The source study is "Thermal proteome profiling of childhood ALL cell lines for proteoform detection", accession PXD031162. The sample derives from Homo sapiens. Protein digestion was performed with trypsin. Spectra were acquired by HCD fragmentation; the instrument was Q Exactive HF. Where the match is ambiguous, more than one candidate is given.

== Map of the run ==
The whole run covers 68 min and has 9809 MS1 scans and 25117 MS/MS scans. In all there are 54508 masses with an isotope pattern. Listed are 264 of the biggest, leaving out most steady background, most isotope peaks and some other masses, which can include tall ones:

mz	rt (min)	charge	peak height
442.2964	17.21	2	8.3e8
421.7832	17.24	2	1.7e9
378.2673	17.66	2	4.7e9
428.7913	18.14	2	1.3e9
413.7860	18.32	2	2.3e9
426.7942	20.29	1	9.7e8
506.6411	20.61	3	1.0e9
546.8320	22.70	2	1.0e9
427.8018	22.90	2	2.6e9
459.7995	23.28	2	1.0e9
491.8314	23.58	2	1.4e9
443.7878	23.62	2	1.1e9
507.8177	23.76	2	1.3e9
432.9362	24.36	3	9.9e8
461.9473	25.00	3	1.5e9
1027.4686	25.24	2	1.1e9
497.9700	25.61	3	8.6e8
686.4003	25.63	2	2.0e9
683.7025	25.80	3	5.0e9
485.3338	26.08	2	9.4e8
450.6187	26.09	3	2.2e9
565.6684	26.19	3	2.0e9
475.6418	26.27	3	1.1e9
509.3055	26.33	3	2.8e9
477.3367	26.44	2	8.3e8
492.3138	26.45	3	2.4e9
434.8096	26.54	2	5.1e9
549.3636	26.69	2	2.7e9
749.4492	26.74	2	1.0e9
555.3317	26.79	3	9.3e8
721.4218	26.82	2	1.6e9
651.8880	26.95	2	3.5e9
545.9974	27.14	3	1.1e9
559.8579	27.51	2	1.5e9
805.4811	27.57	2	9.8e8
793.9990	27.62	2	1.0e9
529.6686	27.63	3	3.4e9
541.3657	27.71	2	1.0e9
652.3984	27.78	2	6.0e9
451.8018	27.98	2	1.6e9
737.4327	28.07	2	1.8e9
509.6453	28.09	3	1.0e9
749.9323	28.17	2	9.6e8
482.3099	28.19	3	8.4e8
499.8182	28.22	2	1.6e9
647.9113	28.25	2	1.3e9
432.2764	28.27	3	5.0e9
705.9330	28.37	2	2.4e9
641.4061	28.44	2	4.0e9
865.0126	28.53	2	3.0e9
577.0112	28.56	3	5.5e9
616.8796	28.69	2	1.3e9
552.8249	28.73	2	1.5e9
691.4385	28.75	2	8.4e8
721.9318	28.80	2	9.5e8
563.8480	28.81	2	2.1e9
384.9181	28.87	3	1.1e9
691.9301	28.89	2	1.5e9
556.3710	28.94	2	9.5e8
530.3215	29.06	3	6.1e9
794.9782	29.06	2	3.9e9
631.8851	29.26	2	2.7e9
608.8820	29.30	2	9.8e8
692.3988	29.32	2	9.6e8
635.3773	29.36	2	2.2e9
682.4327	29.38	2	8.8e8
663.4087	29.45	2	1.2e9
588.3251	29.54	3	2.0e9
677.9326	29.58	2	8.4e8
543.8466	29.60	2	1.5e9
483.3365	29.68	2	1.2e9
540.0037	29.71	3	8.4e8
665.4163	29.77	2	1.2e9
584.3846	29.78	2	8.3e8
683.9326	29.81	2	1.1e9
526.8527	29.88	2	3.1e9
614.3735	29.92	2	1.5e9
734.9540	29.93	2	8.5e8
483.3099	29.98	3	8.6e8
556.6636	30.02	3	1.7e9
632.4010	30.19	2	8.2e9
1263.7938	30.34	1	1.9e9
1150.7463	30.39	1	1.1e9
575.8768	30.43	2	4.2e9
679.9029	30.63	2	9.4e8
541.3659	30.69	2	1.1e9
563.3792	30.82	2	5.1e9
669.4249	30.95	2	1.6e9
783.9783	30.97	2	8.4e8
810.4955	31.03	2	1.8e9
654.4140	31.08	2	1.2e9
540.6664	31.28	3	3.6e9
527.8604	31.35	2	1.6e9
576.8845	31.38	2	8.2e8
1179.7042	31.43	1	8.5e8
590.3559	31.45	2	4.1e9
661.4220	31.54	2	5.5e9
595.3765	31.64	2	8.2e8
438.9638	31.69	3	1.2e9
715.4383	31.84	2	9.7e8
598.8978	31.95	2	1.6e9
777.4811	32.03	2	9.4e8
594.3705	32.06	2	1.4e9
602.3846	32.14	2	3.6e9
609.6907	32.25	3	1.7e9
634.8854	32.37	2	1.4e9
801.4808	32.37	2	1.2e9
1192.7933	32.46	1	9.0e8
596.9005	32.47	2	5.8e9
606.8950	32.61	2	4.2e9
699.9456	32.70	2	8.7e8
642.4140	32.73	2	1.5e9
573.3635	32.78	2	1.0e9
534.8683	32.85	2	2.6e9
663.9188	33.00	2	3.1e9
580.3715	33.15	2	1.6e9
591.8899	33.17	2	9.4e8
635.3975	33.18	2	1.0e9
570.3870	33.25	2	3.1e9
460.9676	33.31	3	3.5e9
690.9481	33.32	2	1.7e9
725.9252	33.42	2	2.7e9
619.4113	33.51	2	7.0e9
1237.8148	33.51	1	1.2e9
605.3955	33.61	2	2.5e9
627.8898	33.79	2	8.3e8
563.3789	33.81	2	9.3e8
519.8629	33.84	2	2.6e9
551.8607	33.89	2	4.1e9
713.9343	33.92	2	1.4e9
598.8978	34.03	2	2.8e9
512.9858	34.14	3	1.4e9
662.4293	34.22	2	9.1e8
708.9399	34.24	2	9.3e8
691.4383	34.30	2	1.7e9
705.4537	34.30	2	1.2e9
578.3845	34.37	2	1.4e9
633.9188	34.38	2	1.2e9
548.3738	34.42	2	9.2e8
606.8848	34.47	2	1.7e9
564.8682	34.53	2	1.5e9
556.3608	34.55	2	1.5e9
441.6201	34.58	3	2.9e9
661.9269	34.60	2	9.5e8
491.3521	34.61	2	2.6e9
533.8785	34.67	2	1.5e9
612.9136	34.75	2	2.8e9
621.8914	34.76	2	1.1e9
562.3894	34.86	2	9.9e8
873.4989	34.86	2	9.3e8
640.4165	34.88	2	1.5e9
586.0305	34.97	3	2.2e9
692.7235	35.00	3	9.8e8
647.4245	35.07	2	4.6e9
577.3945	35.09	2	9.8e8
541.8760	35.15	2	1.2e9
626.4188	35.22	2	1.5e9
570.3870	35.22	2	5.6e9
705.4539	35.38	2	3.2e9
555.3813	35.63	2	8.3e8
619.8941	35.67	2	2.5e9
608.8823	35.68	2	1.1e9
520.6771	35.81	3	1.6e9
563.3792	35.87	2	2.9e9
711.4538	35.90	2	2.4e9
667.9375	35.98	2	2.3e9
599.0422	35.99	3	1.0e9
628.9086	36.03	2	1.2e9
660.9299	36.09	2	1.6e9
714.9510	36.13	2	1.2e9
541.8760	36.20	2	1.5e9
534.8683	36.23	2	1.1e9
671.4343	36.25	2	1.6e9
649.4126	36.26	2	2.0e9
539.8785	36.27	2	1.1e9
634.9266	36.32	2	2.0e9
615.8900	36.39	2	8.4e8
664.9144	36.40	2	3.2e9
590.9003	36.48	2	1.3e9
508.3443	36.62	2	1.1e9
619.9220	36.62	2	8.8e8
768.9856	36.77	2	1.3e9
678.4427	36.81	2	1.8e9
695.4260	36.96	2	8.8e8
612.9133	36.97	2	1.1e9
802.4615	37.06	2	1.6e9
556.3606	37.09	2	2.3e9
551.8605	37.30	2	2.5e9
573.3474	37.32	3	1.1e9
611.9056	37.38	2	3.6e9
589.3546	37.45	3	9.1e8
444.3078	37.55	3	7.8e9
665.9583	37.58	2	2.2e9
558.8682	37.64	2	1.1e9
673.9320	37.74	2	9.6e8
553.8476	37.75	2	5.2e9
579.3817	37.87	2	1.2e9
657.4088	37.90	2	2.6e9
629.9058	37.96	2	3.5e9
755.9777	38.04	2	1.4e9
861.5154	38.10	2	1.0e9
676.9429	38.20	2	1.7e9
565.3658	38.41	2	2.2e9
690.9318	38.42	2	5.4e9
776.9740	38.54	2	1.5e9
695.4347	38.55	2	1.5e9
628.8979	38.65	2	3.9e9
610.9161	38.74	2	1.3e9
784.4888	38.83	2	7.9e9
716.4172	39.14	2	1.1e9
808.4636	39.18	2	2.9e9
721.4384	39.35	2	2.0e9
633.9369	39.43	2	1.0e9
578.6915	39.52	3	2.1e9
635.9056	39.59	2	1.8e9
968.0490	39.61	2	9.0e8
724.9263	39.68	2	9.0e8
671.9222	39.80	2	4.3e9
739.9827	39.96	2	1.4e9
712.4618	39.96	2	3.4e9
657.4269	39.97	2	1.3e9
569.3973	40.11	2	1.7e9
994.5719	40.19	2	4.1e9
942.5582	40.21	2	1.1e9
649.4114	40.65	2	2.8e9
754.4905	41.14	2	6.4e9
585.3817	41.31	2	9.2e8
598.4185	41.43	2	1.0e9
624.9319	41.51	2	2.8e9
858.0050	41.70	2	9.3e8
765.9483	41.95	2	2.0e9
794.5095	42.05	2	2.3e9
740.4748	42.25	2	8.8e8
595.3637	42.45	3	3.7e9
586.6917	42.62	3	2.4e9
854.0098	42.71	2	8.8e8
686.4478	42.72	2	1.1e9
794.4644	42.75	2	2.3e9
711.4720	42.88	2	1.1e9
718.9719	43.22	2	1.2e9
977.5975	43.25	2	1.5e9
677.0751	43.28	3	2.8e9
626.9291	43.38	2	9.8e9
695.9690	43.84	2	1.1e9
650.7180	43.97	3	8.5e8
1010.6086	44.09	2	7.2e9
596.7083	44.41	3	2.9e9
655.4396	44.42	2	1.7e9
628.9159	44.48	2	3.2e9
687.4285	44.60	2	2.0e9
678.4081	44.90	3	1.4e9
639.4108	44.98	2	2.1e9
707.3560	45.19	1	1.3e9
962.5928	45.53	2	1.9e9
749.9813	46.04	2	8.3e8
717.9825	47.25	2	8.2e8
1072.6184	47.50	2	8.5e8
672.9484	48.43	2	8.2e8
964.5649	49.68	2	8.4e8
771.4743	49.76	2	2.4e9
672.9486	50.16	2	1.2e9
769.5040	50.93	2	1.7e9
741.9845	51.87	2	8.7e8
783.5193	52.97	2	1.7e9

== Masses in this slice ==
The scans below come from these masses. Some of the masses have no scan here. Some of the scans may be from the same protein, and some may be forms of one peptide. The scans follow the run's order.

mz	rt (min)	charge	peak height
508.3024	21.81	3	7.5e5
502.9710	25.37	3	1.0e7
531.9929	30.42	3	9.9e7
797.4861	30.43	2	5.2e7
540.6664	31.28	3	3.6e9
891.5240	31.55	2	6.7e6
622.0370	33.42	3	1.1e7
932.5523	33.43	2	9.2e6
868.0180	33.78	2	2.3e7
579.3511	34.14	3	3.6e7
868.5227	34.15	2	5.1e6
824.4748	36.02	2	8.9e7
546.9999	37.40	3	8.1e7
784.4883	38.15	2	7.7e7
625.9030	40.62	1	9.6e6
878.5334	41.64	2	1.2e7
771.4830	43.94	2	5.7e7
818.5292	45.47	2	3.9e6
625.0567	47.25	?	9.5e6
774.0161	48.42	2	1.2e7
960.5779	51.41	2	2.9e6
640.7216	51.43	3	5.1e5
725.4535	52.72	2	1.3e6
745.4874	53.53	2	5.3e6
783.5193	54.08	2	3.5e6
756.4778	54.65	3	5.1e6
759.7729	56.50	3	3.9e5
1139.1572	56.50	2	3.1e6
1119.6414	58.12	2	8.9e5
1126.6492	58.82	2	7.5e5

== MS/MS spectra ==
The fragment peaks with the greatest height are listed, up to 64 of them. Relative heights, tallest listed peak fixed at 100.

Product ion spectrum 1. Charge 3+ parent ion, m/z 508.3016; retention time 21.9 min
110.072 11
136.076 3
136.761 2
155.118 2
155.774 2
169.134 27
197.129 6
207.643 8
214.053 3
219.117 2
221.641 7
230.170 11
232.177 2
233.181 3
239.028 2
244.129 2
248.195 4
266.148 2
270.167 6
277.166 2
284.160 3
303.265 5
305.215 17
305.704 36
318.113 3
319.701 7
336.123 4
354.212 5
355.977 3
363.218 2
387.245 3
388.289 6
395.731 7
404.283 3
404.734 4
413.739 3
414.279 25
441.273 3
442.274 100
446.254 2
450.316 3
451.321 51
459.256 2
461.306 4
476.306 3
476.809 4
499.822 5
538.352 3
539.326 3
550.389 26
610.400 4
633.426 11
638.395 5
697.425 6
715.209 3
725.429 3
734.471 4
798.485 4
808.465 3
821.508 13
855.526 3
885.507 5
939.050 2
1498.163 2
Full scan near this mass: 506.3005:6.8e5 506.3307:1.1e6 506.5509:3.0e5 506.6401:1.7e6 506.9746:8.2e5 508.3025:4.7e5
Putative IDs:
#1 [+304.2071]-HPVSTM[+15.9949]VK[+304.2071], probability 99%
Source protein: L-lactate dehydrogenase B chain (LDHB, P07195) (or a close relative)
Marked peaks: 451.321 y1 +K[+304.2071], 550.389 y2 +V, 697.425 y3 +M[+15.9949], 885.507 y5 +ST, 442.274 b1 +[+304.2071]-H, 221.641 b1²⁺, 539.326 b2 +P, 270.167 b2²⁺, 638.395 b3 +V, 319.701 b3²⁺, 725.429 b4 +S, 363.218 b4²⁺, 413.739 b5²⁺ +T, 633.426 y3-CH4SO, 734.471 y4-CH4SO, 821.508 y5-CH4SO, 354.212 b4-H2O²⁺, 808.465 b5-H2O, 404.734 b5-H2O²⁺, 414.279 a1, 610.400 a3, 169.134 internal PV-CO, 197.129 internal PV, 266.148 internal PVS-H2O, 284.160 internal PVS, 318.113 internal STM[+15.9949]-H2O, 336.123 internal STM[+15.9949], 110.072 Imm-H, 305.215 cleaved tag

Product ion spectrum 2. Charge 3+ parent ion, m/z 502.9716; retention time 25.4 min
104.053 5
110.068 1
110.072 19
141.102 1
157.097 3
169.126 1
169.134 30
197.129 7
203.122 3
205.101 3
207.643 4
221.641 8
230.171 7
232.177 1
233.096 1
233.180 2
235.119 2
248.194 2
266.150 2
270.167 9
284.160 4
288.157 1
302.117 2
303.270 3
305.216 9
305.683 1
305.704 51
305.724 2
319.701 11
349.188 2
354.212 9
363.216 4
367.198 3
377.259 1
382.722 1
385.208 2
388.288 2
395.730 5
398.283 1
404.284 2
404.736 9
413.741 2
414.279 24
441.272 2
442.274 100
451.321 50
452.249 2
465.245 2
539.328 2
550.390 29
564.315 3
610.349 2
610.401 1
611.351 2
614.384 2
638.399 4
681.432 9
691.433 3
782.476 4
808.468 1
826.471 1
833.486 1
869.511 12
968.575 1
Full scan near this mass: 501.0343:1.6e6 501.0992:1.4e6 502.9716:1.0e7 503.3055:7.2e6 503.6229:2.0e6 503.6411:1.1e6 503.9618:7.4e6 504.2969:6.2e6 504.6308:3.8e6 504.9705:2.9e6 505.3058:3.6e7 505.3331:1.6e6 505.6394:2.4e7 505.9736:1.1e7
Compared with scan 1, this peptide measures about 15.99 Da lighter. The peaks in common include scan 1's b2, b2²⁺, b3, b3²⁺, b4²⁺, b5²⁺, y1 and y2. Moved by the same mass: that scan's y3 to 681.432, y5 to 869.511.
Putative IDs:
#1 [+304.2071]-HPVSTMVK[+304.2071], probability 99%
Source protein: L-lactate dehydrogenase B chain (LDHB, P07195) (or a close relative)
Marked peaks: 451.321 y1 +K[+304.2071], 550.390 y2 +V, 681.432 y3 +M, 782.476 y4 +T, 869.511 y5 +S, 968.575 y6 +V, 442.274 b1 +[+304.2071]-H, 221.641 b1²⁺, 539.328 b2 +P, 270.167 b2²⁺, 638.399 b3 +V, 319.701 b3²⁺, 363.216 b4²⁺ +S, 826.471 b5 +T, 413.741 b5²⁺, 354.212 b4-H2O²⁺, 808.468 b5-H2O, 404.736 b5-H2O²⁺, 414.279 a1, 610.401 a3, 169.134 internal PV-CO, 197.129 internal PV, 205.101 internal TM-CO, 233.096 internal TM, 266.150 internal PVS-H2O, 284.160 internal PVS, 288.157 internal VST, 385.208 internal PVST, 104.053 Imm-M, 110.072 Imm-H, 305.216 cleaved tag

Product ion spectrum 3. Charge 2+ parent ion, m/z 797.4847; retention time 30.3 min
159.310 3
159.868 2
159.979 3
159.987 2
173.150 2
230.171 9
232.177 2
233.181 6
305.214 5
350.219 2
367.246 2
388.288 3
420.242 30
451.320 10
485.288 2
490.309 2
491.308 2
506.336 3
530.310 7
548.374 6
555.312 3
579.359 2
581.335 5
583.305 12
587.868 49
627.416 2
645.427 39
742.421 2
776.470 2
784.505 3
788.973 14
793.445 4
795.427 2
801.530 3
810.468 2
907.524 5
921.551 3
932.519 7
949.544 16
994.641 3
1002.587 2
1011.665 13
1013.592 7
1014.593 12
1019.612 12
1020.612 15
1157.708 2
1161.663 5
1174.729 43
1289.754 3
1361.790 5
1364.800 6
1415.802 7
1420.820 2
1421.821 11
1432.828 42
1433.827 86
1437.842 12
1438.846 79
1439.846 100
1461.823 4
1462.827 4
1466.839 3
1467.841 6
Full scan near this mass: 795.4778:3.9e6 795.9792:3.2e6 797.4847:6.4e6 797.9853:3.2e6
Putative IDs:
#1 [+304.2071]-DYPLRPPK[+304.2071], probability 99%
Source protein: Ubiquitin-conjugating enzyme E2 G1 (UBE2G1, P62253)
Marked peaks: 451.320 y1 +K[+304.2071], 548.374 y2 +P, 645.427 y3 +P, 801.530 y4 +R, 1011.665 y6 +PL, 506.336 y6²⁺, 1174.729 y7 +Y, 587.868 y7²⁺, 420.242 b1 +[+304.2071]-D, 583.305 b2 +Y, 793.445 b4 +PL, 949.544 b5 +R, 627.416 y3-H2O, 784.505 y4-NH3, 994.641 y6-NH3, 1157.708 y7-NH3, 579.359 y7-NH3²⁺, 932.519 b5-NH3, 555.312 a2, 921.551 a5, 788.973 prec-NH3²⁺, 367.246 internal PLR, 530.310 internal YPLR, 305.214 cleaved tag

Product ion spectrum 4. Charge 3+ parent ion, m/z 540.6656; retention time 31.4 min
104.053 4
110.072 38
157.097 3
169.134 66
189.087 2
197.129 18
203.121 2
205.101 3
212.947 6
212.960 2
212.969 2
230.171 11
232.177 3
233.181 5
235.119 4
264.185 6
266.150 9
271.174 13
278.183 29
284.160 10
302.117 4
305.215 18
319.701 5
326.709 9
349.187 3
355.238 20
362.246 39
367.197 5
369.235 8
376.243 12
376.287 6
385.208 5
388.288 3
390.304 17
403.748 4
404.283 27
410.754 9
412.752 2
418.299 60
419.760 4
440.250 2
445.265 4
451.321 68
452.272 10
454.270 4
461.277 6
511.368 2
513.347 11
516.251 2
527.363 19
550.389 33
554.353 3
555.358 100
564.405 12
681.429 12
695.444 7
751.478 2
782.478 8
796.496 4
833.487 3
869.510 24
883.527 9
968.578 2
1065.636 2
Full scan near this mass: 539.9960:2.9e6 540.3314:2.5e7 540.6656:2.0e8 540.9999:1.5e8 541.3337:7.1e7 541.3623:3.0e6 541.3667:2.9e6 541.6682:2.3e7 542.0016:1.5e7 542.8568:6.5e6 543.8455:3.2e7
Against scan 2, the neutral mass is about 113.08 Da heavier. Shared peaks include scan 2's y1, y2, y3, y4, y5 and y6. Moved by the same mass, divided by the ion's charge: scan 2's b1 to 555.358 (b2 here), b1²⁺ to 278.183 (b2²⁺ here), b2²⁺ to 326.709 (b3²⁺ here), b3 to 751.478 (b4 here), b3²⁺ to 376.243 (b4²⁺ here).
Putative IDs:
#1 [+304.2071]-IHPVSTMVK[+304.2071], probability 99%
Source protein: L-lactate dehydrogenase B chain (LDHB, P07195)
Marked peaks: 451.321 y1 +K[+304.2071], 550.389 y2 +V, 681.429 y3 +M, 782.478 y4 +T, 869.510 y5 +S, 968.578 y6 +V, 1065.636 y7 +P, 418.299 b1 +[+304.2071]-I, 555.358 b2 +H, 278.183 b2²⁺, 326.709 b3²⁺ +P, 751.478 b4 +V, 376.243 b4²⁺, 419.760 b5²⁺ +S, 410.754 b5-H2O²⁺, 461.277 b6-H2O²⁺, 390.304 a1, 527.363 a2, 169.134 internal PV-CO, 189.087 internal ST, 197.129 internal PV, 235.119 internal HP, 266.150 internal PVS-H2O, 284.160 internal PVS, 385.208 internal PVST, 516.251 internal PVSTM, 104.053 Imm-M, 110.072 Imm-H, 305.215 cleaved tag

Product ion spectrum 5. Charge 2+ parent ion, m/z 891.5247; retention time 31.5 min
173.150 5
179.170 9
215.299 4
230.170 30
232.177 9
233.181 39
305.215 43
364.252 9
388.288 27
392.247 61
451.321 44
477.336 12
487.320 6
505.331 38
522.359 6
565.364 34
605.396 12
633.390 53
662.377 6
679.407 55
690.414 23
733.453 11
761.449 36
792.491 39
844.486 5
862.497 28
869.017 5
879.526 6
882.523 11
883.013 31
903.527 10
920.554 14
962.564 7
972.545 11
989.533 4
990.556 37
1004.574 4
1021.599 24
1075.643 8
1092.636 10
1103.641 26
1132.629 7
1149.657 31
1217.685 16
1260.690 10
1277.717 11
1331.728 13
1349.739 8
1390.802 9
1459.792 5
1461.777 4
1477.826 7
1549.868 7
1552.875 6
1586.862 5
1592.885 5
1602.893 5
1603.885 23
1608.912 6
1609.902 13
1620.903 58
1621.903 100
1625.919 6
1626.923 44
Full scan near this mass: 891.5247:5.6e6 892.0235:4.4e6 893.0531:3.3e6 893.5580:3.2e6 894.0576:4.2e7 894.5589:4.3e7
Putative IDs:
#1 [+304.2071]-SLQGATQLNNK[+304.2071], probability 99%
Source protein: Histone deacetylase 3 (HDAC3, O15379)
Marked peaks: 451.321 y1 +K[+304.2071], 565.364 y2 +N, 679.407 y3 +N, 792.491 y4 +L, 920.554 y5 +Q, 1021.599 y6 +T, 1092.636 y7 +A, 1149.657 y8 +G, 1277.717 y9 +Q, 1390.802 y10 +L, 392.247 b1 +[+304.2071]-S, 505.331 b2 +L, 633.390 b3 +Q, 690.414 b4 +G, 761.449 b5 +A, 862.497 b6 +T, 990.556 b7 +Q, 1103.641 b8 +L, 1217.685 b9 +N, 1331.728 b10 +N, 662.377 y3-NH3, 903.527 y5-NH3, 1004.574 y6-NH3, 1132.629 y8-NH3, 1260.690 y9-NH3, 487.320 b2-H2O, 844.486 b6-H2O, 972.545 b7-H2O, 364.252 a1, 477.336 a2, 605.396 a3, 733.453 a5, 962.564 a7, 1075.643 a8, 882.523 prec-H2O²⁺, 883.013 prec-NH3²⁺, 305.215 cleaved tag

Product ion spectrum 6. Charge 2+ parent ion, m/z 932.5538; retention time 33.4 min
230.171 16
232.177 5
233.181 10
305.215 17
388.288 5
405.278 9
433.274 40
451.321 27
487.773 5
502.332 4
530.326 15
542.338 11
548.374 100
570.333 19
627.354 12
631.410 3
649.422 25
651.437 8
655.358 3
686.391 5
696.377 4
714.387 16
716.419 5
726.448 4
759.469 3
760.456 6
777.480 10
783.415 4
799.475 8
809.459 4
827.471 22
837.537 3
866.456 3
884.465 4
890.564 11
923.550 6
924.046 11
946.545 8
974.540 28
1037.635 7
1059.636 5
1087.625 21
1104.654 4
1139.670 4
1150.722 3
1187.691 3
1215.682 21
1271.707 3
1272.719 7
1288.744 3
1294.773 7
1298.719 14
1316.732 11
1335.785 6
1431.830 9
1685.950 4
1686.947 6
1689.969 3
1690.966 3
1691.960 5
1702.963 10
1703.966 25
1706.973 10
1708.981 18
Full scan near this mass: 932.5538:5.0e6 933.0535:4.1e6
Putative IDs:
#1 [+304.2071]-QHGSLFLQTPK[+304.2071], probability 99%
Source protein: L-lactate dehydrogenase B chain (LDHB, P07195)
Marked peaks: 451.321 y1 +K[+304.2071], 548.374 y2 +P, 649.422 y3 +T, 777.480 y4 +Q, 890.564 y5 +L, 1037.635 y6 +F, 1150.722 y7 +L, 1294.773 y9 +GS, 1431.830 y10 +H, 716.419 y10²⁺, 433.274 b1 +[+304.2071]-Q, 570.333 b2 +H, 627.354 b3 +G, 714.387 b4 +S, 827.471 b5 +L, 974.540 b6 +F, 487.773 b6²⁺, 1087.625 b7 +L, 1215.682 b8 +Q, 1316.732 b9 +T, 631.410 y3-H2O, 759.469 y4-H2O, 760.456 y4-NH3, 696.377 b4-H2O, 809.459 b5-H2O, 1298.719 b9-H2O, 405.278 a1, 542.338 a2, 686.391 a4, 799.475 a5, 946.545 a6, 1059.636 a7, 1187.691 a8, 1288.744 a9, 923.550 prec-H2O²⁺, 924.046 prec-NH3²⁺, 305.215 cleaved tag

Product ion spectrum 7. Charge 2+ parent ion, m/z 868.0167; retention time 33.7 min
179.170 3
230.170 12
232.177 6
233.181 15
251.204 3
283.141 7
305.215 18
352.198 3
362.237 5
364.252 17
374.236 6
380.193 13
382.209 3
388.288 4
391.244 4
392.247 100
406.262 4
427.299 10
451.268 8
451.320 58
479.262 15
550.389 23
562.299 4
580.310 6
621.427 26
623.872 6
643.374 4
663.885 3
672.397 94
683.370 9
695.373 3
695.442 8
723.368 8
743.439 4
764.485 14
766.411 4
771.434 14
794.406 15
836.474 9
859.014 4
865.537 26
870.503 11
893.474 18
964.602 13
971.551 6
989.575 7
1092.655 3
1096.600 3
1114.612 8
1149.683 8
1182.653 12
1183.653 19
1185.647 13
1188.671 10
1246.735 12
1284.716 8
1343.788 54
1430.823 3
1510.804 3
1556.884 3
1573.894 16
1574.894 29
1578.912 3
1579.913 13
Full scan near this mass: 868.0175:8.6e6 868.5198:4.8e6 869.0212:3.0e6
Putative IDs:
#1 [+304.2071]-SPPGQVTE[+14.0157]AVK[+304.2071], probability 90%
Source protein: Aldo-keto reductase family 1 member B1 (AKR1B1, P15121)
Marked peaks: 451.320 y1 +K[+304.2071], 550.389 y2 +V, 621.427 y3 +A, 764.485 y4 +E[+14.0157], 865.537 y5 +T, 964.602 y6 +V, 1092.655 y7 +Q, 1149.683 y8 +G, 1246.735 y9 +P, 623.872 y9²⁺, 1343.788 y10 +P, 672.397 y10²⁺, 392.247 b1 +[+304.2071]-S, 643.374 b4 +PPG, 771.434 b5 +Q, 870.503 b6 +V, 971.551 b7 +T, 1114.612 b8 +E[+14.0157], 1185.647 b9 +A, 1284.716 b10 +V, 663.885 y10-NH3²⁺, 1096.600 b8-H2O, 364.252 a1, 743.439 a5, 859.014 prec-H2O²⁺, 283.141 internal PGQ, 380.193 internal PPGQ, 382.209 internal PGQV, 479.262 internal PPGQV, 580.310 internal PPGQVT, 305.215 cleaved tag

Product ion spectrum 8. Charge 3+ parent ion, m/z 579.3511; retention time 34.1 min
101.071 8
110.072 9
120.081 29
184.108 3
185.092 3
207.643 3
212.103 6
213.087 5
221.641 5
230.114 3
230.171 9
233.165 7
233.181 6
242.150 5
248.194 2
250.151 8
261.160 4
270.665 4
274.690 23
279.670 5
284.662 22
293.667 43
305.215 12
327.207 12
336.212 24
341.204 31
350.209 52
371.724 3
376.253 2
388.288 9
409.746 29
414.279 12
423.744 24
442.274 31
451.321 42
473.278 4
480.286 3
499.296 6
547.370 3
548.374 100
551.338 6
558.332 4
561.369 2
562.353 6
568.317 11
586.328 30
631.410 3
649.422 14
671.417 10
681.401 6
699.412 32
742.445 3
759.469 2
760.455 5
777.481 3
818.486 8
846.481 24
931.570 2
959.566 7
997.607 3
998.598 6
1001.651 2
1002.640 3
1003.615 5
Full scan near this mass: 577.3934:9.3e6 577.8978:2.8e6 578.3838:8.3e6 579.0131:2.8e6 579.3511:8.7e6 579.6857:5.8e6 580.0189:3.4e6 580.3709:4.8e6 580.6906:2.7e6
Relative to scan 6, the neutral mass is about 128.06 Da lighter. The peaks in common include scan 6's y1, y2, y3 and y4. Shifted by that mass: scan 6's b2 to 442.274 (b1 here), b3 to 499.296 (b2 here), b4 to 586.328 (b3 here), b5 to 699.412 (b4 here), b6 to 846.481 (b5 here).
Putative IDs:
#1 [+304.2071]-HGSLFLQTPK[+304.2071], probability 99%
Source protein: L-lactate dehydrogenase B chain (LDHB, P07195)
Marked peaks: 451.321 y1 +K[+304.2071], 548.374 y2 +P, 274.690 y2²⁺, 649.422 y3 +T, 777.481 y4 +Q, 442.274 b1 +[+304.2071]-H, 221.641 b1²⁺, 499.296 b2 +G, 250.151 b2²⁺, 586.328 b3 +S, 293.667 b3²⁺, 699.412 b4 +L, 350.209 b4²⁺, 846.481 b5 +F, 423.744 b5²⁺, 959.566 b6 +L, 480.286 b6²⁺, 631.410 y3-H2O, 759.469 y4-H2O, 760.455 y4-NH3, 568.317 b3-H2O, 284.662 b3-H2O²⁺, 681.401 b4-H2O, 341.204 b4-H2O²⁺, 414.279 a1, 558.332 a3, 671.417 a4, 818.486 a5, 931.570 a6, 212.103 internal QT-H2O, 230.114 internal QT, 233.165 internal LF-CO, 242.150 internal LQ, 261.160 internal LF, 101.071 Imm-Q, 110.072 Imm-H, 120.081 Imm-F, 305.215 cleaved tag

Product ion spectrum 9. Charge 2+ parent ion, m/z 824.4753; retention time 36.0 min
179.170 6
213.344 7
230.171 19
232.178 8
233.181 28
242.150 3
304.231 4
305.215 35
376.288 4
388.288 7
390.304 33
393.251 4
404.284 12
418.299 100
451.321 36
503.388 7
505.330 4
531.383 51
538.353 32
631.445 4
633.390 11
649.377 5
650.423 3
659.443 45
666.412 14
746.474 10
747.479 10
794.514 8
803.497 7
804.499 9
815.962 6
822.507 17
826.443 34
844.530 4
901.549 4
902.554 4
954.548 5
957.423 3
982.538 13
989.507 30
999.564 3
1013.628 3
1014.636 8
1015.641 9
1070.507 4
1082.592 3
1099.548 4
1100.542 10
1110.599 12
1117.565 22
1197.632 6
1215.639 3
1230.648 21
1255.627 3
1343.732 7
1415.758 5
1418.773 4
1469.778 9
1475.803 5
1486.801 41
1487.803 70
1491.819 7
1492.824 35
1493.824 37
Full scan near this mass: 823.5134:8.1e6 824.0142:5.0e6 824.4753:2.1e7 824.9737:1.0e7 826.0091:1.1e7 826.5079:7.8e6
Putative IDs:
#1 [+304.2071]-LIQYC[+57.0215]QSK[+304.2071], probability 99%
Source protein: Aldo-keto reductase family 1 member B1 (AKR1B1, P15121)
Marked peaks: 451.321 y1 +K[+304.2071], 538.353 y2 +S, 666.412 y3 +Q, 826.443 y4 +C[+57.0215], 989.507 y5 +Y, 1117.565 y6 +Q, 1230.648 y7 +I, 418.299 b1 +[+304.2071]-L, 531.383 b2 +I, 659.443 b3 +Q, 822.507 b4 +Y, 982.538 b5 +C[+57.0215], 1110.599 b6 +Q, 1197.632 b7 +S, 1099.548 y6-H2O, 1100.542 y6-NH3, 804.499 b4-H2O, 390.304 a1, 503.388 a2, 631.445 a3, 794.514 a4, 954.548 a5, 815.962 prec-NH3²⁺, 242.150 internal IQ, 305.215 cleaved tag

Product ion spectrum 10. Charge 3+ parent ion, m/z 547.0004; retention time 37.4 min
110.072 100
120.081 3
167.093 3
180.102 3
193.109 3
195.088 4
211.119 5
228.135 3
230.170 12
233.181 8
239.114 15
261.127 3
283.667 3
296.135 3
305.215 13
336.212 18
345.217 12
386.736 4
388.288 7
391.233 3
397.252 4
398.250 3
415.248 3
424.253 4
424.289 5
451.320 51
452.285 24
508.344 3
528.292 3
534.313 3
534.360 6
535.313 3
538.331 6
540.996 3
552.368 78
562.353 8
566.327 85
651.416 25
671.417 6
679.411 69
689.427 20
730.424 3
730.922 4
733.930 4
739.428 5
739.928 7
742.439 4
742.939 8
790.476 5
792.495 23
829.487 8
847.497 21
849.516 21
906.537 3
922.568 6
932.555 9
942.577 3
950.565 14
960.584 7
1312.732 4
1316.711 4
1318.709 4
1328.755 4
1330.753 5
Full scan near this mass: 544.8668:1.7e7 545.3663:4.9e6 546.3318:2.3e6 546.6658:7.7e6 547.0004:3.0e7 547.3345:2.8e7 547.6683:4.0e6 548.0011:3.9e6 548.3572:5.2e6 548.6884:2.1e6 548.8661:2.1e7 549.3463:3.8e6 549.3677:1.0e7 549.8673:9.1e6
Putative IDs:
#1 [+304.2071]-FNILGTHTK[+304.2071], probability 99%
Source protein: Signal transducer and activator of transcription 1-alpha/beta (STAT1, P42224)
Marked peaks: 451.320 y1 +K[+304.2071], 552.368 y2 +T, 689.427 y3 +H, 345.217 y3²⁺, 790.476 y4 +T, 847.497 y5 +G, 424.253 y5²⁺, 960.584 y6 +L, 452.285 b1 +[+304.2071]-F, 566.327 b2 +N, 679.411 b3 +I, 792.495 b4 +L, 849.516 b5 +G, 950.565 b6 +T, 534.360 y2-H2O, 671.417 y3-H2O, 336.212 y3-H2O²⁺, 386.736 y4-H2O²⁺, 829.487 y5-H2O, 415.248 y5-H2O²⁺, 942.577 y6-H2O, 932.555 b6-H2O, 535.313 b7-H2O²⁺, 424.289 a1, 538.331 a2, 651.416 a3, 922.568 a6, 540.996 prec-H2O³⁺, 211.119 internal TH-CO, 228.135 internal NI, 239.114 internal TH, 296.135 internal GTH, 110.072 Imm-H, 120.081 Imm-F, 305.215 cleaved tag

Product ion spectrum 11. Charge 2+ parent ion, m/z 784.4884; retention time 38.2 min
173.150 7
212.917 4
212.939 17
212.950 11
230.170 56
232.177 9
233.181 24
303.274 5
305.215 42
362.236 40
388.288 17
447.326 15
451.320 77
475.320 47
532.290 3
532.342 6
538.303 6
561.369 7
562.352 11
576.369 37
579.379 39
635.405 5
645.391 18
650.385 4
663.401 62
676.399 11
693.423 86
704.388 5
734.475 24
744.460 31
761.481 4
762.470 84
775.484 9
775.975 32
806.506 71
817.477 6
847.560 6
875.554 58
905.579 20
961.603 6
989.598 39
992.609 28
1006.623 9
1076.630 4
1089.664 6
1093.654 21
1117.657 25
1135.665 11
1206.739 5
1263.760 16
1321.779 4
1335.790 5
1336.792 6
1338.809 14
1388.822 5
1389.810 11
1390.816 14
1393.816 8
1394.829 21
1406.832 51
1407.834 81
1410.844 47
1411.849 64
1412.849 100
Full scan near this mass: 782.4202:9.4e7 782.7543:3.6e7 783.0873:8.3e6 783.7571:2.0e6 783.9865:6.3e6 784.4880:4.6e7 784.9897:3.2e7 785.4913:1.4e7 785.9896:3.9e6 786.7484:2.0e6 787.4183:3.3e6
Putative IDs:
#1 [+304.2071]-GLTSVINQK[+304.2071], probability 99%
Source protein: L-lactate dehydrogenase B chain (LDHB, P07195)
Marked peaks: 451.320 y1 +K[+304.2071], 579.379 y2 +Q, 693.423 y3 +N, 806.506 y4 +I, 905.579 y5 +V, 992.609 y6 +S, 1093.654 y7 +T, 1206.739 y8 +L, 362.236 b1 +[+304.2071]-G, 475.320 b2 +L, 576.369 b3 +T, 663.401 b4 +S, 762.470 b5 +V, 875.554 b6 +I, 989.598 b7 +N, 1117.657 b8 +Q, 561.369 y2-H2O, 562.352 y2-NH3, 676.399 y3-NH3, 1076.630 y7-NH3, 645.391 b4-H2O, 744.460 b5-H2O, 447.326 a2, 635.405 a4, 734.475 a5, 847.560 a6, 961.603 a7, 1089.664 a8, 775.484 prec-H2O²⁺, 775.975 prec-NH3²⁺, 305.215 cleaved tag

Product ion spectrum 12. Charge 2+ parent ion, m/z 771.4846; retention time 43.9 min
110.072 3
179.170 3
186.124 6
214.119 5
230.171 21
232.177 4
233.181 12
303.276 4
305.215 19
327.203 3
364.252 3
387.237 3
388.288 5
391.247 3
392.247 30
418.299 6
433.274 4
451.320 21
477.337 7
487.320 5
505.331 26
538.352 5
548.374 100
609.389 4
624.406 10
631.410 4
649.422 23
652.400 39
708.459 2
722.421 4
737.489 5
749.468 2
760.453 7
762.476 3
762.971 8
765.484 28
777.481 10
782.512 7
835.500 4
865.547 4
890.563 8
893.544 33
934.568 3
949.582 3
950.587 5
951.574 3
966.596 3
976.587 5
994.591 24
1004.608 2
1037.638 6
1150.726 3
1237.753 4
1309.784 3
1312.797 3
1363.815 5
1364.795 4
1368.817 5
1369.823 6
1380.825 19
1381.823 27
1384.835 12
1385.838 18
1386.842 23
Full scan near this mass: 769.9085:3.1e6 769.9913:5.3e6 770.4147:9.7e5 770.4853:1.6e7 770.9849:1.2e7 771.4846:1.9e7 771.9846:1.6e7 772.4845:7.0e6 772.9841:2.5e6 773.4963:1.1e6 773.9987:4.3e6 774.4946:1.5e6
Compared with scan 8, the neutral mass is about 194.08 Da lighter. The peaks in common include scan 8's y1, y2, y3 and y4. Shifted by that mass: that scan's b3 to 392.247 (b1 here), b4 to 505.331 (b2 here), b5 to 652.400 (b3 here), b6 to 765.484 (b4 here).
Putative IDs:
#1 [+304.2071]-SLFLQTPK[+304.2071], probability 99%
Source protein: L-lactate dehydrogenase B chain (LDHB, P07195)
Marked peaks: 451.320 y1 +K[+304.2071], 548.374 y2 +P, 649.422 y3 +T, 777.481 y4 +Q, 890.563 y5 +L, 1037.638 y6 +F, 1150.726 y7 +L, 392.247 b1 +[+304.2071]-S, 505.331 b2 +L, 652.400 b3 +F, 765.484 b4 +L, 893.544 b5 +Q, 994.591 b6 +T, 631.410 y3-H2O, 760.453 y4-NH3, 487.320 b2-H2O, 976.587 b6-H2O, 364.252 a1, 477.337 a2, 624.406 a3, 737.489 a4, 865.547 a5, 966.596 a6, 762.476 prec-H2O²⁺, 762.971 prec-NH3²⁺, 305.215 cleaved tag

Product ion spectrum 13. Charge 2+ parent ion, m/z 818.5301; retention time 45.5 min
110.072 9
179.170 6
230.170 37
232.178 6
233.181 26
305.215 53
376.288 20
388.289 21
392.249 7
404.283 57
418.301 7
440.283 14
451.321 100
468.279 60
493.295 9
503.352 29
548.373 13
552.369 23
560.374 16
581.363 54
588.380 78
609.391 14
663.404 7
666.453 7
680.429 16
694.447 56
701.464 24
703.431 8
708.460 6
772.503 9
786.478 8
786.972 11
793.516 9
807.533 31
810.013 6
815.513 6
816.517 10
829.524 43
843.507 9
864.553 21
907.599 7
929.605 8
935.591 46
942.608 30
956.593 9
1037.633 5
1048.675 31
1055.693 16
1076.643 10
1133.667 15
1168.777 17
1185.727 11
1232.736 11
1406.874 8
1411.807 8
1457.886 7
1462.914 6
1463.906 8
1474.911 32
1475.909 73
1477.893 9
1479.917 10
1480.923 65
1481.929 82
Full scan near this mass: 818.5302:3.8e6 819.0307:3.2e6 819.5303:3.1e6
Putative IDs:
#1 [+304.2071]-YLLLGAIHK[+304.2071], probability 99%
Source protein: Tetratricopeptide repeat protein 39C (TTC39C, Q8N584)
Marked peaks: 451.321 y1 +K[+304.2071], 588.380 y2 +H, 701.464 y3 +I, 772.503 y4 +A, 829.524 y5 +G, 942.608 y6 +L, 1055.693 y7 +L, 1168.777 y8 +L, 468.279 b1 +[+304.2071]-Y, 581.363 b2 +L, 694.447 b3 +L, 807.533 b4 +L, 864.553 b5 +G, 935.591 b6 +A, 1048.675 b7 +I, 1185.727 b8 +H, 440.283 a1, 666.453 a3, 907.599 a6, 810.013 prec-NH3²⁺, 110.072 Imm-H, 305.215 cleaved tag

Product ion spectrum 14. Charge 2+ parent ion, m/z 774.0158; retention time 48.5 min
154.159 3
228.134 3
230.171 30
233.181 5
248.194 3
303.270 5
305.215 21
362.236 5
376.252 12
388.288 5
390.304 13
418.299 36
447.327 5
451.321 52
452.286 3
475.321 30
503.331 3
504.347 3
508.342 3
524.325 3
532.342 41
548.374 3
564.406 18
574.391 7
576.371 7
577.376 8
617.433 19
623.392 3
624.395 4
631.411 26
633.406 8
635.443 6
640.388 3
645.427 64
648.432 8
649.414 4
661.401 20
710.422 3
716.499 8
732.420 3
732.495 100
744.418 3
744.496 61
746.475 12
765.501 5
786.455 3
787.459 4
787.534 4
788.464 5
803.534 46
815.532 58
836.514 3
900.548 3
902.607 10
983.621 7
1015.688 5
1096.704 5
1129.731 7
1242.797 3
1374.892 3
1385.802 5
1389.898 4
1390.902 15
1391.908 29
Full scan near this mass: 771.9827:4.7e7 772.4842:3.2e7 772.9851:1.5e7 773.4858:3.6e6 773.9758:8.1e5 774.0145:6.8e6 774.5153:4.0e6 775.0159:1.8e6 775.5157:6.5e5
Putative IDs:
#1 [+304.2071]-LNLVAPAIK[+304.2071], probability 99%
Source protein: Acidic amino acid decarboxylase GADL1 (GADL1, Q6ZQY3)
Marked peaks: 451.321 y1 +K[+304.2071], 564.406 y2 +I, 635.443 y3 +A, 732.495 y4 +P, 803.534 y5 +A, 902.607 y6 +V, 1015.688 y7 +L, 508.342 y7²⁺, 1129.731 y8 +N, 418.299 b1 +[+304.2071]-L, 532.342 b2 +N, 645.427 b3 +L, 744.496 b4 +V, 815.532 b5 +A, 983.621 b7 +PA, 1096.704 b8 +I, 390.304 a1, 504.347 a2, 617.433 a3, 716.499 a4, 787.534 a5, 765.501 prec-NH3²⁺, 228.134 internal NL, 305.215 cleaved tag

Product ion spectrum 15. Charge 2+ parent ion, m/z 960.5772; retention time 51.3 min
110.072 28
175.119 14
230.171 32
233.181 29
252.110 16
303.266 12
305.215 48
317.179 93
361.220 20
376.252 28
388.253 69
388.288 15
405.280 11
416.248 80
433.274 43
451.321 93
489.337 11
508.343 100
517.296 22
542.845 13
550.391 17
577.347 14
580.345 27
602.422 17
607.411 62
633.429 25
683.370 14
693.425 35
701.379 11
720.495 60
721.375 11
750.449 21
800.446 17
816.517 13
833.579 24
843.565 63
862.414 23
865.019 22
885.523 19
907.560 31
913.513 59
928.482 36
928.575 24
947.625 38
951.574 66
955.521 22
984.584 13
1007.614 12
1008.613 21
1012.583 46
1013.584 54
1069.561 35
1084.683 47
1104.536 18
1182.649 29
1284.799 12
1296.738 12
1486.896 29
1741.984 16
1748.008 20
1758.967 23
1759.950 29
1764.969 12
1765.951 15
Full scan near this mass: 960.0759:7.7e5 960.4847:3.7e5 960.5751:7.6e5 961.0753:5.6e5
Putative IDs:
#1 [+304.2071]-QFLGYVPIM[+15.9949]VK[+304.2071] as its M+1 isotope, probability 99%
Source protein: DNA-directed RNA polymerase I subunit RPA2 (POLR1B, Q9H9Y6)
Marked peaks: 451.321 y1 +K[+304.2071], 550.391 y2 +V, 907.560 y5 +PIM[+15.9949], 433.274 b1 +[+304.2071]-Q, 580.345 b2 +F, 693.425 b3 +L, 750.449 b4 +G, 913.513 b5 +Y, 1012.583 b6 +V, 633.429 y3-CH4SO, 843.565 y5-CH4SO, 405.280 a1, 885.523 a5, 984.584 a6, 305.215 cleaved tag, 1013.584 b6+i

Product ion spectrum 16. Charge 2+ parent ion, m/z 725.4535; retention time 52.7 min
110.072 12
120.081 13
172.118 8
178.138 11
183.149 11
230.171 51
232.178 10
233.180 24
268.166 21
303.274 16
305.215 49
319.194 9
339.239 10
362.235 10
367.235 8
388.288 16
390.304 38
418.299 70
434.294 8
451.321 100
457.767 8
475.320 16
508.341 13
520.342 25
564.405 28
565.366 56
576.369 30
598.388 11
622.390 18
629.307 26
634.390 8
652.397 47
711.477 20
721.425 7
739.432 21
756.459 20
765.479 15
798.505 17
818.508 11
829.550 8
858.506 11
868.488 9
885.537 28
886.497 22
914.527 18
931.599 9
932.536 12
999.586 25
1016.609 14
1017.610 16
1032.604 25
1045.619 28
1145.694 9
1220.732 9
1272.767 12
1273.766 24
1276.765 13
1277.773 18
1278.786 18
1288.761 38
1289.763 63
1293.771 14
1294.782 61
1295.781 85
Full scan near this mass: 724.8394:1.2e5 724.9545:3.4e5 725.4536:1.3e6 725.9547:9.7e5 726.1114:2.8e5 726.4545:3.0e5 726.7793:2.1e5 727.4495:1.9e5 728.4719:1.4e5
Putative IDs:
#1 [+304.2071]-LFSSFLK[+304.2071], probability 99%
Source protein: Protein 4.1 (EPB41, P11171)
Marked peaks: 451.321 y1 +K[+304.2071], 564.405 y2 +L, 711.477 y3 +F, 798.505 y4 +S, 885.537 y5 +S, 1032.604 y6 +F, 418.299 b1 +[+304.2071]-L, 565.366 b2 +F, 652.397 b3 +S, 739.432 b4 +S, 886.497 b5 +F, 999.586 b6 +L, 434.294 y1-NH3, 634.390 b3-H2O, 721.425 b4-H2O, 868.488 b5-H2O, 390.304 a1, 858.506 a5, 120.081 Imm-F, 305.215 cleaved tag

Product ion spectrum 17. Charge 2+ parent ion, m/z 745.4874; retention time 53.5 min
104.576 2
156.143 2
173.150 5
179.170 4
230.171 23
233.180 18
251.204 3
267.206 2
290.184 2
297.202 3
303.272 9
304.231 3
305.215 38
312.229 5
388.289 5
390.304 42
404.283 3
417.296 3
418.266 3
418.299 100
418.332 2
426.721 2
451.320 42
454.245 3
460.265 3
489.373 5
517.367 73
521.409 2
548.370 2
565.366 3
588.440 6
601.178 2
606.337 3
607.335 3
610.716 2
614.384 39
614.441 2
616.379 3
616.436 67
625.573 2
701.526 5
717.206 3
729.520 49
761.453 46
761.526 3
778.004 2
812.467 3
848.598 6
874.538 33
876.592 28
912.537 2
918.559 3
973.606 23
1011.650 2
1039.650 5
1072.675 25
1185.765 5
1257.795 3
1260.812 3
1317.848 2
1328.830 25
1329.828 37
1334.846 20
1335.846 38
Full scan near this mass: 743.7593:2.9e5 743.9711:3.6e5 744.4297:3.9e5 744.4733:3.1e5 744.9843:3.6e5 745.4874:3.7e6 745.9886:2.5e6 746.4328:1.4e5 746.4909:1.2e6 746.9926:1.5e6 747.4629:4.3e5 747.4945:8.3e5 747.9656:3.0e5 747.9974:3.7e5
Putative IDs:
#1 [+304.2071]-IVVLFYK[+304.2071], probability 99%
Source protein: eIF5-mimic protein 2 (BZW1, Q7L1Q6) (or a close relative)
Marked peaks: 451.320 y1 +K[+304.2071], 614.384 y2 +Y, 761.453 y3 +F, 874.538 y4 +L, 973.606 y5 +V, 1072.675 y6 +V, 418.299 b1 +[+304.2071]-I, 517.367 b2 +V, 616.436 b3 +V, 729.520 b4 +L, 876.592 b5 +F, 1039.650 b6 +Y, 390.304 a1, 489.373 a2, 588.440 a3, 701.526 a4, 848.598 a5, 312.229 internal VVL, 305.215 cleaved tag

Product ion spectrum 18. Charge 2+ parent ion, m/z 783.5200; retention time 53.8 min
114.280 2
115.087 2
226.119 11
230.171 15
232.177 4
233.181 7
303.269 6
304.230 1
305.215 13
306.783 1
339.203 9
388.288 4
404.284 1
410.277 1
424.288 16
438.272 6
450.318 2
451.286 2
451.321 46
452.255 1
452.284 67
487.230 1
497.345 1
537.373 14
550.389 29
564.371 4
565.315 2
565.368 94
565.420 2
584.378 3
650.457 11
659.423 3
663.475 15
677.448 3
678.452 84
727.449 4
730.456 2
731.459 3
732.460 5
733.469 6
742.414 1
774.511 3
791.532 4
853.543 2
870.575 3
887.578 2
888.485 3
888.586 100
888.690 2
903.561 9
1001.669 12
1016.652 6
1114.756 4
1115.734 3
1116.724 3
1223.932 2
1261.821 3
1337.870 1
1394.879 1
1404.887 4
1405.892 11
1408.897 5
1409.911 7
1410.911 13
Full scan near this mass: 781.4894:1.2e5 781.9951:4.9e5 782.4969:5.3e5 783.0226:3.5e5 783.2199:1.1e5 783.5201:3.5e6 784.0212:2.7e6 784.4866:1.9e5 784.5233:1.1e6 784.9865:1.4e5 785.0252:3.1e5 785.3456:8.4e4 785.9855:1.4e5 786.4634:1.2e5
Putative IDs:
#1 [+304.2071]-FIIPQIVK[+304.2071], probability 99%
Source protein: L-lactate dehydrogenase B chain (LDHB, P07195)
Marked peaks: 451.321 y1 +K[+304.2071], 550.389 y2 +V, 663.475 y3 +I, 791.532 y4 +Q, 888.586 y5 +P, 1001.669 y6 +I, 1114.756 y7 +I, 452.284 b1 +[+304.2071]-F, 565.368 b2 +I, 678.452 b3 +I, 903.561 b5 +PQ, 1016.652 b6 +I, 424.288 a1, 537.373 a2, 650.457 a3, 774.511 prec-H2O²⁺, 226.119 internal PQ, 339.203 internal IPQ, 438.272 internal PQIV, 305.215 cleaved tag

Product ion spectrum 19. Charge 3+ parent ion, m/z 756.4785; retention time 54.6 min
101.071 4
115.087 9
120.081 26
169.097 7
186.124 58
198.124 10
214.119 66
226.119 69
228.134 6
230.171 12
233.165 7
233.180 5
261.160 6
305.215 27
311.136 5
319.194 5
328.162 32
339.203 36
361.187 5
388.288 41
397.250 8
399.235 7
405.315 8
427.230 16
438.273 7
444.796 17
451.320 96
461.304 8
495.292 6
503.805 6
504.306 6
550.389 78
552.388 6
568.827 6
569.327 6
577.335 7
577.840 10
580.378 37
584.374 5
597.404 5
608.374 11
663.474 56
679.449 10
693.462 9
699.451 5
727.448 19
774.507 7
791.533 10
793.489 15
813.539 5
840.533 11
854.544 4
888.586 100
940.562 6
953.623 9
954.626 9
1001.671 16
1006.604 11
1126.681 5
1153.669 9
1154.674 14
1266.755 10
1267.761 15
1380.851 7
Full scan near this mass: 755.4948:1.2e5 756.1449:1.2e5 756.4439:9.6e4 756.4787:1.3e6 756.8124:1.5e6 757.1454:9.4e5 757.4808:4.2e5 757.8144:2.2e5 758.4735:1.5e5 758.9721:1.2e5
Compared with scan 18, this peptide measures about 701.39 Da heavier. Shared peaks include that scan's y1, y2, y3, y4, y5 and y6. Moved by the same mass: that scan's b1 to 1153.669 (b7 here), b2 to 1266.755 (b8 here).
Putative IDs:
#1 NVNVFK[+304.2071]FIIPQIVK[+304.2071], probability 99%
Source protein: L-lactate dehydrogenase B chain (LDHB, P07195)
Marked peaks: 451.320 y1 +K[+304.2071], 550.389 y2 +V, 663.474 y3 +I, 791.533 y4 +Q, 888.586 y5 +P, 444.796 y5²⁺, 1001.671 y6 +I, 214.119 b2 +NV, 328.162 b3 +N, 427.230 b4 +V, 1006.604 b6 +FK[+304.2071], 503.805 b6²⁺, 1153.669 b7 +F, 577.335 b7²⁺, 1266.755 b8 +I, 774.507 y4-NH3, 311.136 b3-NH3, 495.292 b6-NH3²⁺, 568.827 b7-NH3²⁺, 186.124 a2, 399.235 a4, 198.124 internal PQ-CO, 226.119 internal PQ, 233.165 internal FI-CO, 261.160 internal FI, 339.203 internal IPQ, 361.187 internal NVF, 438.273 internal PQIV, 580.378 internal FK[+304.2071], 679.449 internal VFK[+304.2071], 693.462 internal K[+304.2071]FI, 727.448 internal FK[+304.2071]F, 793.489 internal NVFK[+304.2071], 840.533 internal FK[+304.2071]FI, 101.071 Imm-Q, 120.081 Imm-F, 305.215 cleaved tag, 504.306 b6²⁺+i, 569.327 b7-NH3²⁺+i, 1267.761 b8+i

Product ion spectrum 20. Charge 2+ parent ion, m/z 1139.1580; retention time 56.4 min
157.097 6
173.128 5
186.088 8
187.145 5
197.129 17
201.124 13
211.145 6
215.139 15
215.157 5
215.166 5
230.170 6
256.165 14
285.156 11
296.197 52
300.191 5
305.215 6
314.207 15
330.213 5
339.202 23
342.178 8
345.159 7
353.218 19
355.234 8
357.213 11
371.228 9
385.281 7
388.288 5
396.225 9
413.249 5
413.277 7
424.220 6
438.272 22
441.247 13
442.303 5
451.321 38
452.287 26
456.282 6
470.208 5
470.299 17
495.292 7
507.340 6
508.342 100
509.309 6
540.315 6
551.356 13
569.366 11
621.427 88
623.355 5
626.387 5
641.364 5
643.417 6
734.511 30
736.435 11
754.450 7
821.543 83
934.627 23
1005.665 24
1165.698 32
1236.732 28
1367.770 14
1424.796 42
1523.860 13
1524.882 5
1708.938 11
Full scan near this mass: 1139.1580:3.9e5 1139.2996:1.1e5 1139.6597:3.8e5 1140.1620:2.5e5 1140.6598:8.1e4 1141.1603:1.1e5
Putative IDs:
#1 ITVVGVGQVGMAC[+57.0215]AISILGK[+304.2071], probability 99%
Source protein: L-lactate dehydrogenase B chain (LDHB, P07195)
Marked peaks: 451.321 y1 +K[+304.2071], 508.342 y2 +G, 621.427 y3 +L, 734.511 y4 +I, 821.543 y5 +S, 934.627 y6 +I, 1005.665 y7 +A, 1165.698 y8 +C[+57.0215], 1236.732 y9 +A, 1367.770 y10 +M, 1424.796 y11 +G, 1523.860 y12 +V, 1708.938 y14 +GQ, 215.139 b2 +IT, 314.207 b3 +V, 413.277 b4 +V, 470.299 b5 +G, 569.366 b6 +V, 626.387 b7 +G, 754.450 b8 +Q, 197.129 b2-H2O, 296.197 b3-H2O, 452.287 b5-H2O, 551.356 b6-H2O, 736.435 b8-H2O, 187.145 a2, 385.281 a4, 442.303 a5, 157.097 internal VG, 173.128 internal TV-CO, 186.088 internal GQ, 201.124 internal TV, 256.165 internal VVG, 285.156 internal VGQ, 300.191 internal TVV, 342.178 internal GVGQ, 345.159 internal C[+57.0215]AI, 355.234 internal VVGV, 357.213 internal TVVG, 371.228 internal SILG, 305.215 cleaved tag

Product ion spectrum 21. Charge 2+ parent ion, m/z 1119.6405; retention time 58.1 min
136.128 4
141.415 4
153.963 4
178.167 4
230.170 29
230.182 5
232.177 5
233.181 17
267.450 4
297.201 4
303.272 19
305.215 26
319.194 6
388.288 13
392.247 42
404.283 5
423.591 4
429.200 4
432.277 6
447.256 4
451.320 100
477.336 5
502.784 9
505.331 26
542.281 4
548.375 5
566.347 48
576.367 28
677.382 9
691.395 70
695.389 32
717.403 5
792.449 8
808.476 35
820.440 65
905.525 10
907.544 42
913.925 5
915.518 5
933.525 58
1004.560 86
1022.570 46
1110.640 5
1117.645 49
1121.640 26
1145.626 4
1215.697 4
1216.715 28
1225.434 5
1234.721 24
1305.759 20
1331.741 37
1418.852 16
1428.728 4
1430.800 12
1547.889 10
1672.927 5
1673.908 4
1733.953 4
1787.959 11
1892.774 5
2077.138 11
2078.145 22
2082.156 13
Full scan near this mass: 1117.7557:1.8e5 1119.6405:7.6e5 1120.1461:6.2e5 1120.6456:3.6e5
Putative IDs:
#1 [+304.2071]-SLADELALVDVLEDK[+304.2071], probability 99%
Source protein: L-lactate dehydrogenase B chain (LDHB, P07195)
Marked peaks: 451.320 y1 +K[+304.2071], 566.347 y2 +D, 695.389 y3 +E, 808.476 y4 +L, 907.544 y5 +V, 1022.570 y6 +D, 1121.640 y7 +V, 1234.721 y8 +L, 1305.759 y9 +A, 1418.852 y10 +L, 1547.889 y11 +E, 1733.953 y13 +AD, 392.247 b1 +[+304.2071]-S, 505.331 b2 +L, 576.367 b3 +A, 691.395 b4 +D, 820.440 b5 +E, 933.525 b6 +L, 1004.560 b7 +A, 1117.645 b8 +L, 1216.715 b9 +V, 1331.741 b10 +D, 1430.800 b11 +V, 1672.927 b13 +LE, 1787.959 b14 +D, 677.382 y3-H2O, 915.518 b6-H2O, 477.336 a2, 548.375 a3, 905.525 a6, 1110.640 prec-H2O²⁺, 429.200 internal LADE, 305.215 cleaved tag

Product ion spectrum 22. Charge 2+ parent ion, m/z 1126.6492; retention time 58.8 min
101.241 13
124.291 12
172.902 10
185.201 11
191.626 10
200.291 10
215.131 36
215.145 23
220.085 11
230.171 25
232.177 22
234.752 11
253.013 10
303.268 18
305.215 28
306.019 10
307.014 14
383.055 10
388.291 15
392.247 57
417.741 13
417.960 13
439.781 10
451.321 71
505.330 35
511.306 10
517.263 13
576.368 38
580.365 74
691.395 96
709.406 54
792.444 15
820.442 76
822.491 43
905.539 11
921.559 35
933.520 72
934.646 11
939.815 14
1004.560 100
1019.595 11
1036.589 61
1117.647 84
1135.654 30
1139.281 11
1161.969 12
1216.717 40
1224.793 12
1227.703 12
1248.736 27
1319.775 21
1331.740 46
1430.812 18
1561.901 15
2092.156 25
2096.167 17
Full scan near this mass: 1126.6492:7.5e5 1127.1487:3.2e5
Putative IDs: no reliable match

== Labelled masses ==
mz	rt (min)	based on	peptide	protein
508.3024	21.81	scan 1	[+304.2071]-HPVSTM[+15.9949]VK[+304.2071]	LDHB (or a close relative)
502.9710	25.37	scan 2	[+304.2071]-HPVSTMVK[+304.2071]	LDHB (or a close relative)
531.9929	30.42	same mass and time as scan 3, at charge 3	[+304.2071]-DYPLRPPK[+304.2071]	UBE2G1
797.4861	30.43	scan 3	[+304.2071]-DYPLRPPK[+304.2071]	UBE2G1
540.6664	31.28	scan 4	[+304.2071]-IHPVSTMVK[+304.2071]	LDHB
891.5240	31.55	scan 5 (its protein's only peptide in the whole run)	[+304.2071]-SLQGATQLNNK[+304.2071]	HDAC3 (rests on one peptide)
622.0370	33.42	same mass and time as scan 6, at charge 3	[+304.2071]-QHGSLFLQTPK[+304.2071]	LDHB
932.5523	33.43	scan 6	[+304.2071]-QHGSLFLQTPK[+304.2071]	LDHB
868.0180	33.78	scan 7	[+304.2071]-SPPGQVTE[+14.0157]AVK[+304.2071]	AKR1B1
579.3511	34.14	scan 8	[+304.2071]-HGSLFLQTPK[+304.2071]	LDHB
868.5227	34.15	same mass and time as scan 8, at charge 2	[+304.2071]-HGSLFLQTPK[+304.2071]	LDHB
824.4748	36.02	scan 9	[+304.2071]-LIQYC[+57.0215]QSK[+304.2071]	AKR1B1
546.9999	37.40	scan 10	[+304.2071]-FNILGTHTK[+304.2071]	STAT1
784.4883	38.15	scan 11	[+304.2071]-GLTSVINQK[+304.2071]	LDHB
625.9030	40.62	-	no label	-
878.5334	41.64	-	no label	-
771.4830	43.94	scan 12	[+304.2071]-SLFLQTPK[+304.2071]	LDHB
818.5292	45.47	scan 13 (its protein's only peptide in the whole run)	[+304.2071]-YLLLGAIHK[+304.2071]	TTC39C (rests on one peptide)
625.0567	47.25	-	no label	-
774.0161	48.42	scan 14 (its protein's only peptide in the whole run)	[+304.2071]-LNLVAPAIK[+304.2071]	GADL1 (rests on one peptide)
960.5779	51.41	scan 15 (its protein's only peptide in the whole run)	[+304.2071]-QFLGYVPIM[+15.9949]VK[+304.2071] as its M+1 isotope	POLR1B (rests on one peptide)
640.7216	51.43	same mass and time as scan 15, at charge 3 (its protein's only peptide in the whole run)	[+304.2071]-QFLGYVPIM[+15.9949]VK[+304.2071] as its M+1 isotope	POLR1B (rests on one peptide)
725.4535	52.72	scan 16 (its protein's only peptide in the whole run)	[+304.2071]-LFSSFLK[+304.2071]	EPB41 (rests on one peptide)
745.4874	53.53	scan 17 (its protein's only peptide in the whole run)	[+304.2071]-IVVLFYK[+304.2071]	BZW1 (or a close relative) (rests on one peptide)
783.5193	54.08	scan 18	[+304.2071]-FIIPQIVK[+304.2071]	LDHB
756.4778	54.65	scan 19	NVNVFK[+304.2071]FIIPQIVK[+304.2071]	LDHB
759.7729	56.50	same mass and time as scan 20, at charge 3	ITVVGVGQVGMAC[+57.0215]AISILGK[+304.2071]	LDHB
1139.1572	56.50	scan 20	ITVVGVGQVGMAC[+57.0215]AISILGK[+304.2071]	LDHB
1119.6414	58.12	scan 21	[+304.2071]-SLADELALVDVLEDK[+304.2071]	LDHB
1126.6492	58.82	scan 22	no label	-

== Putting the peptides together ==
- Scans 1, 2, 4, 6, 8, 11, 12, 18, 19, 20 and 21: 10 peptides of L-lactate dehydrogenase B chain (LDHB, P07195). These scans cover residues 24-58, 67-77, 114-127, 271-279 and 300-308 of its 334 residues. 1 of the peptides could also come from a close relative.
- Scans 7 and 9: 2 peptides of Aldo-keto reductase family 1 member B1 (AKR1B1, P15121). These scans cover residues 23-33 and 196-203 of its 316 residues.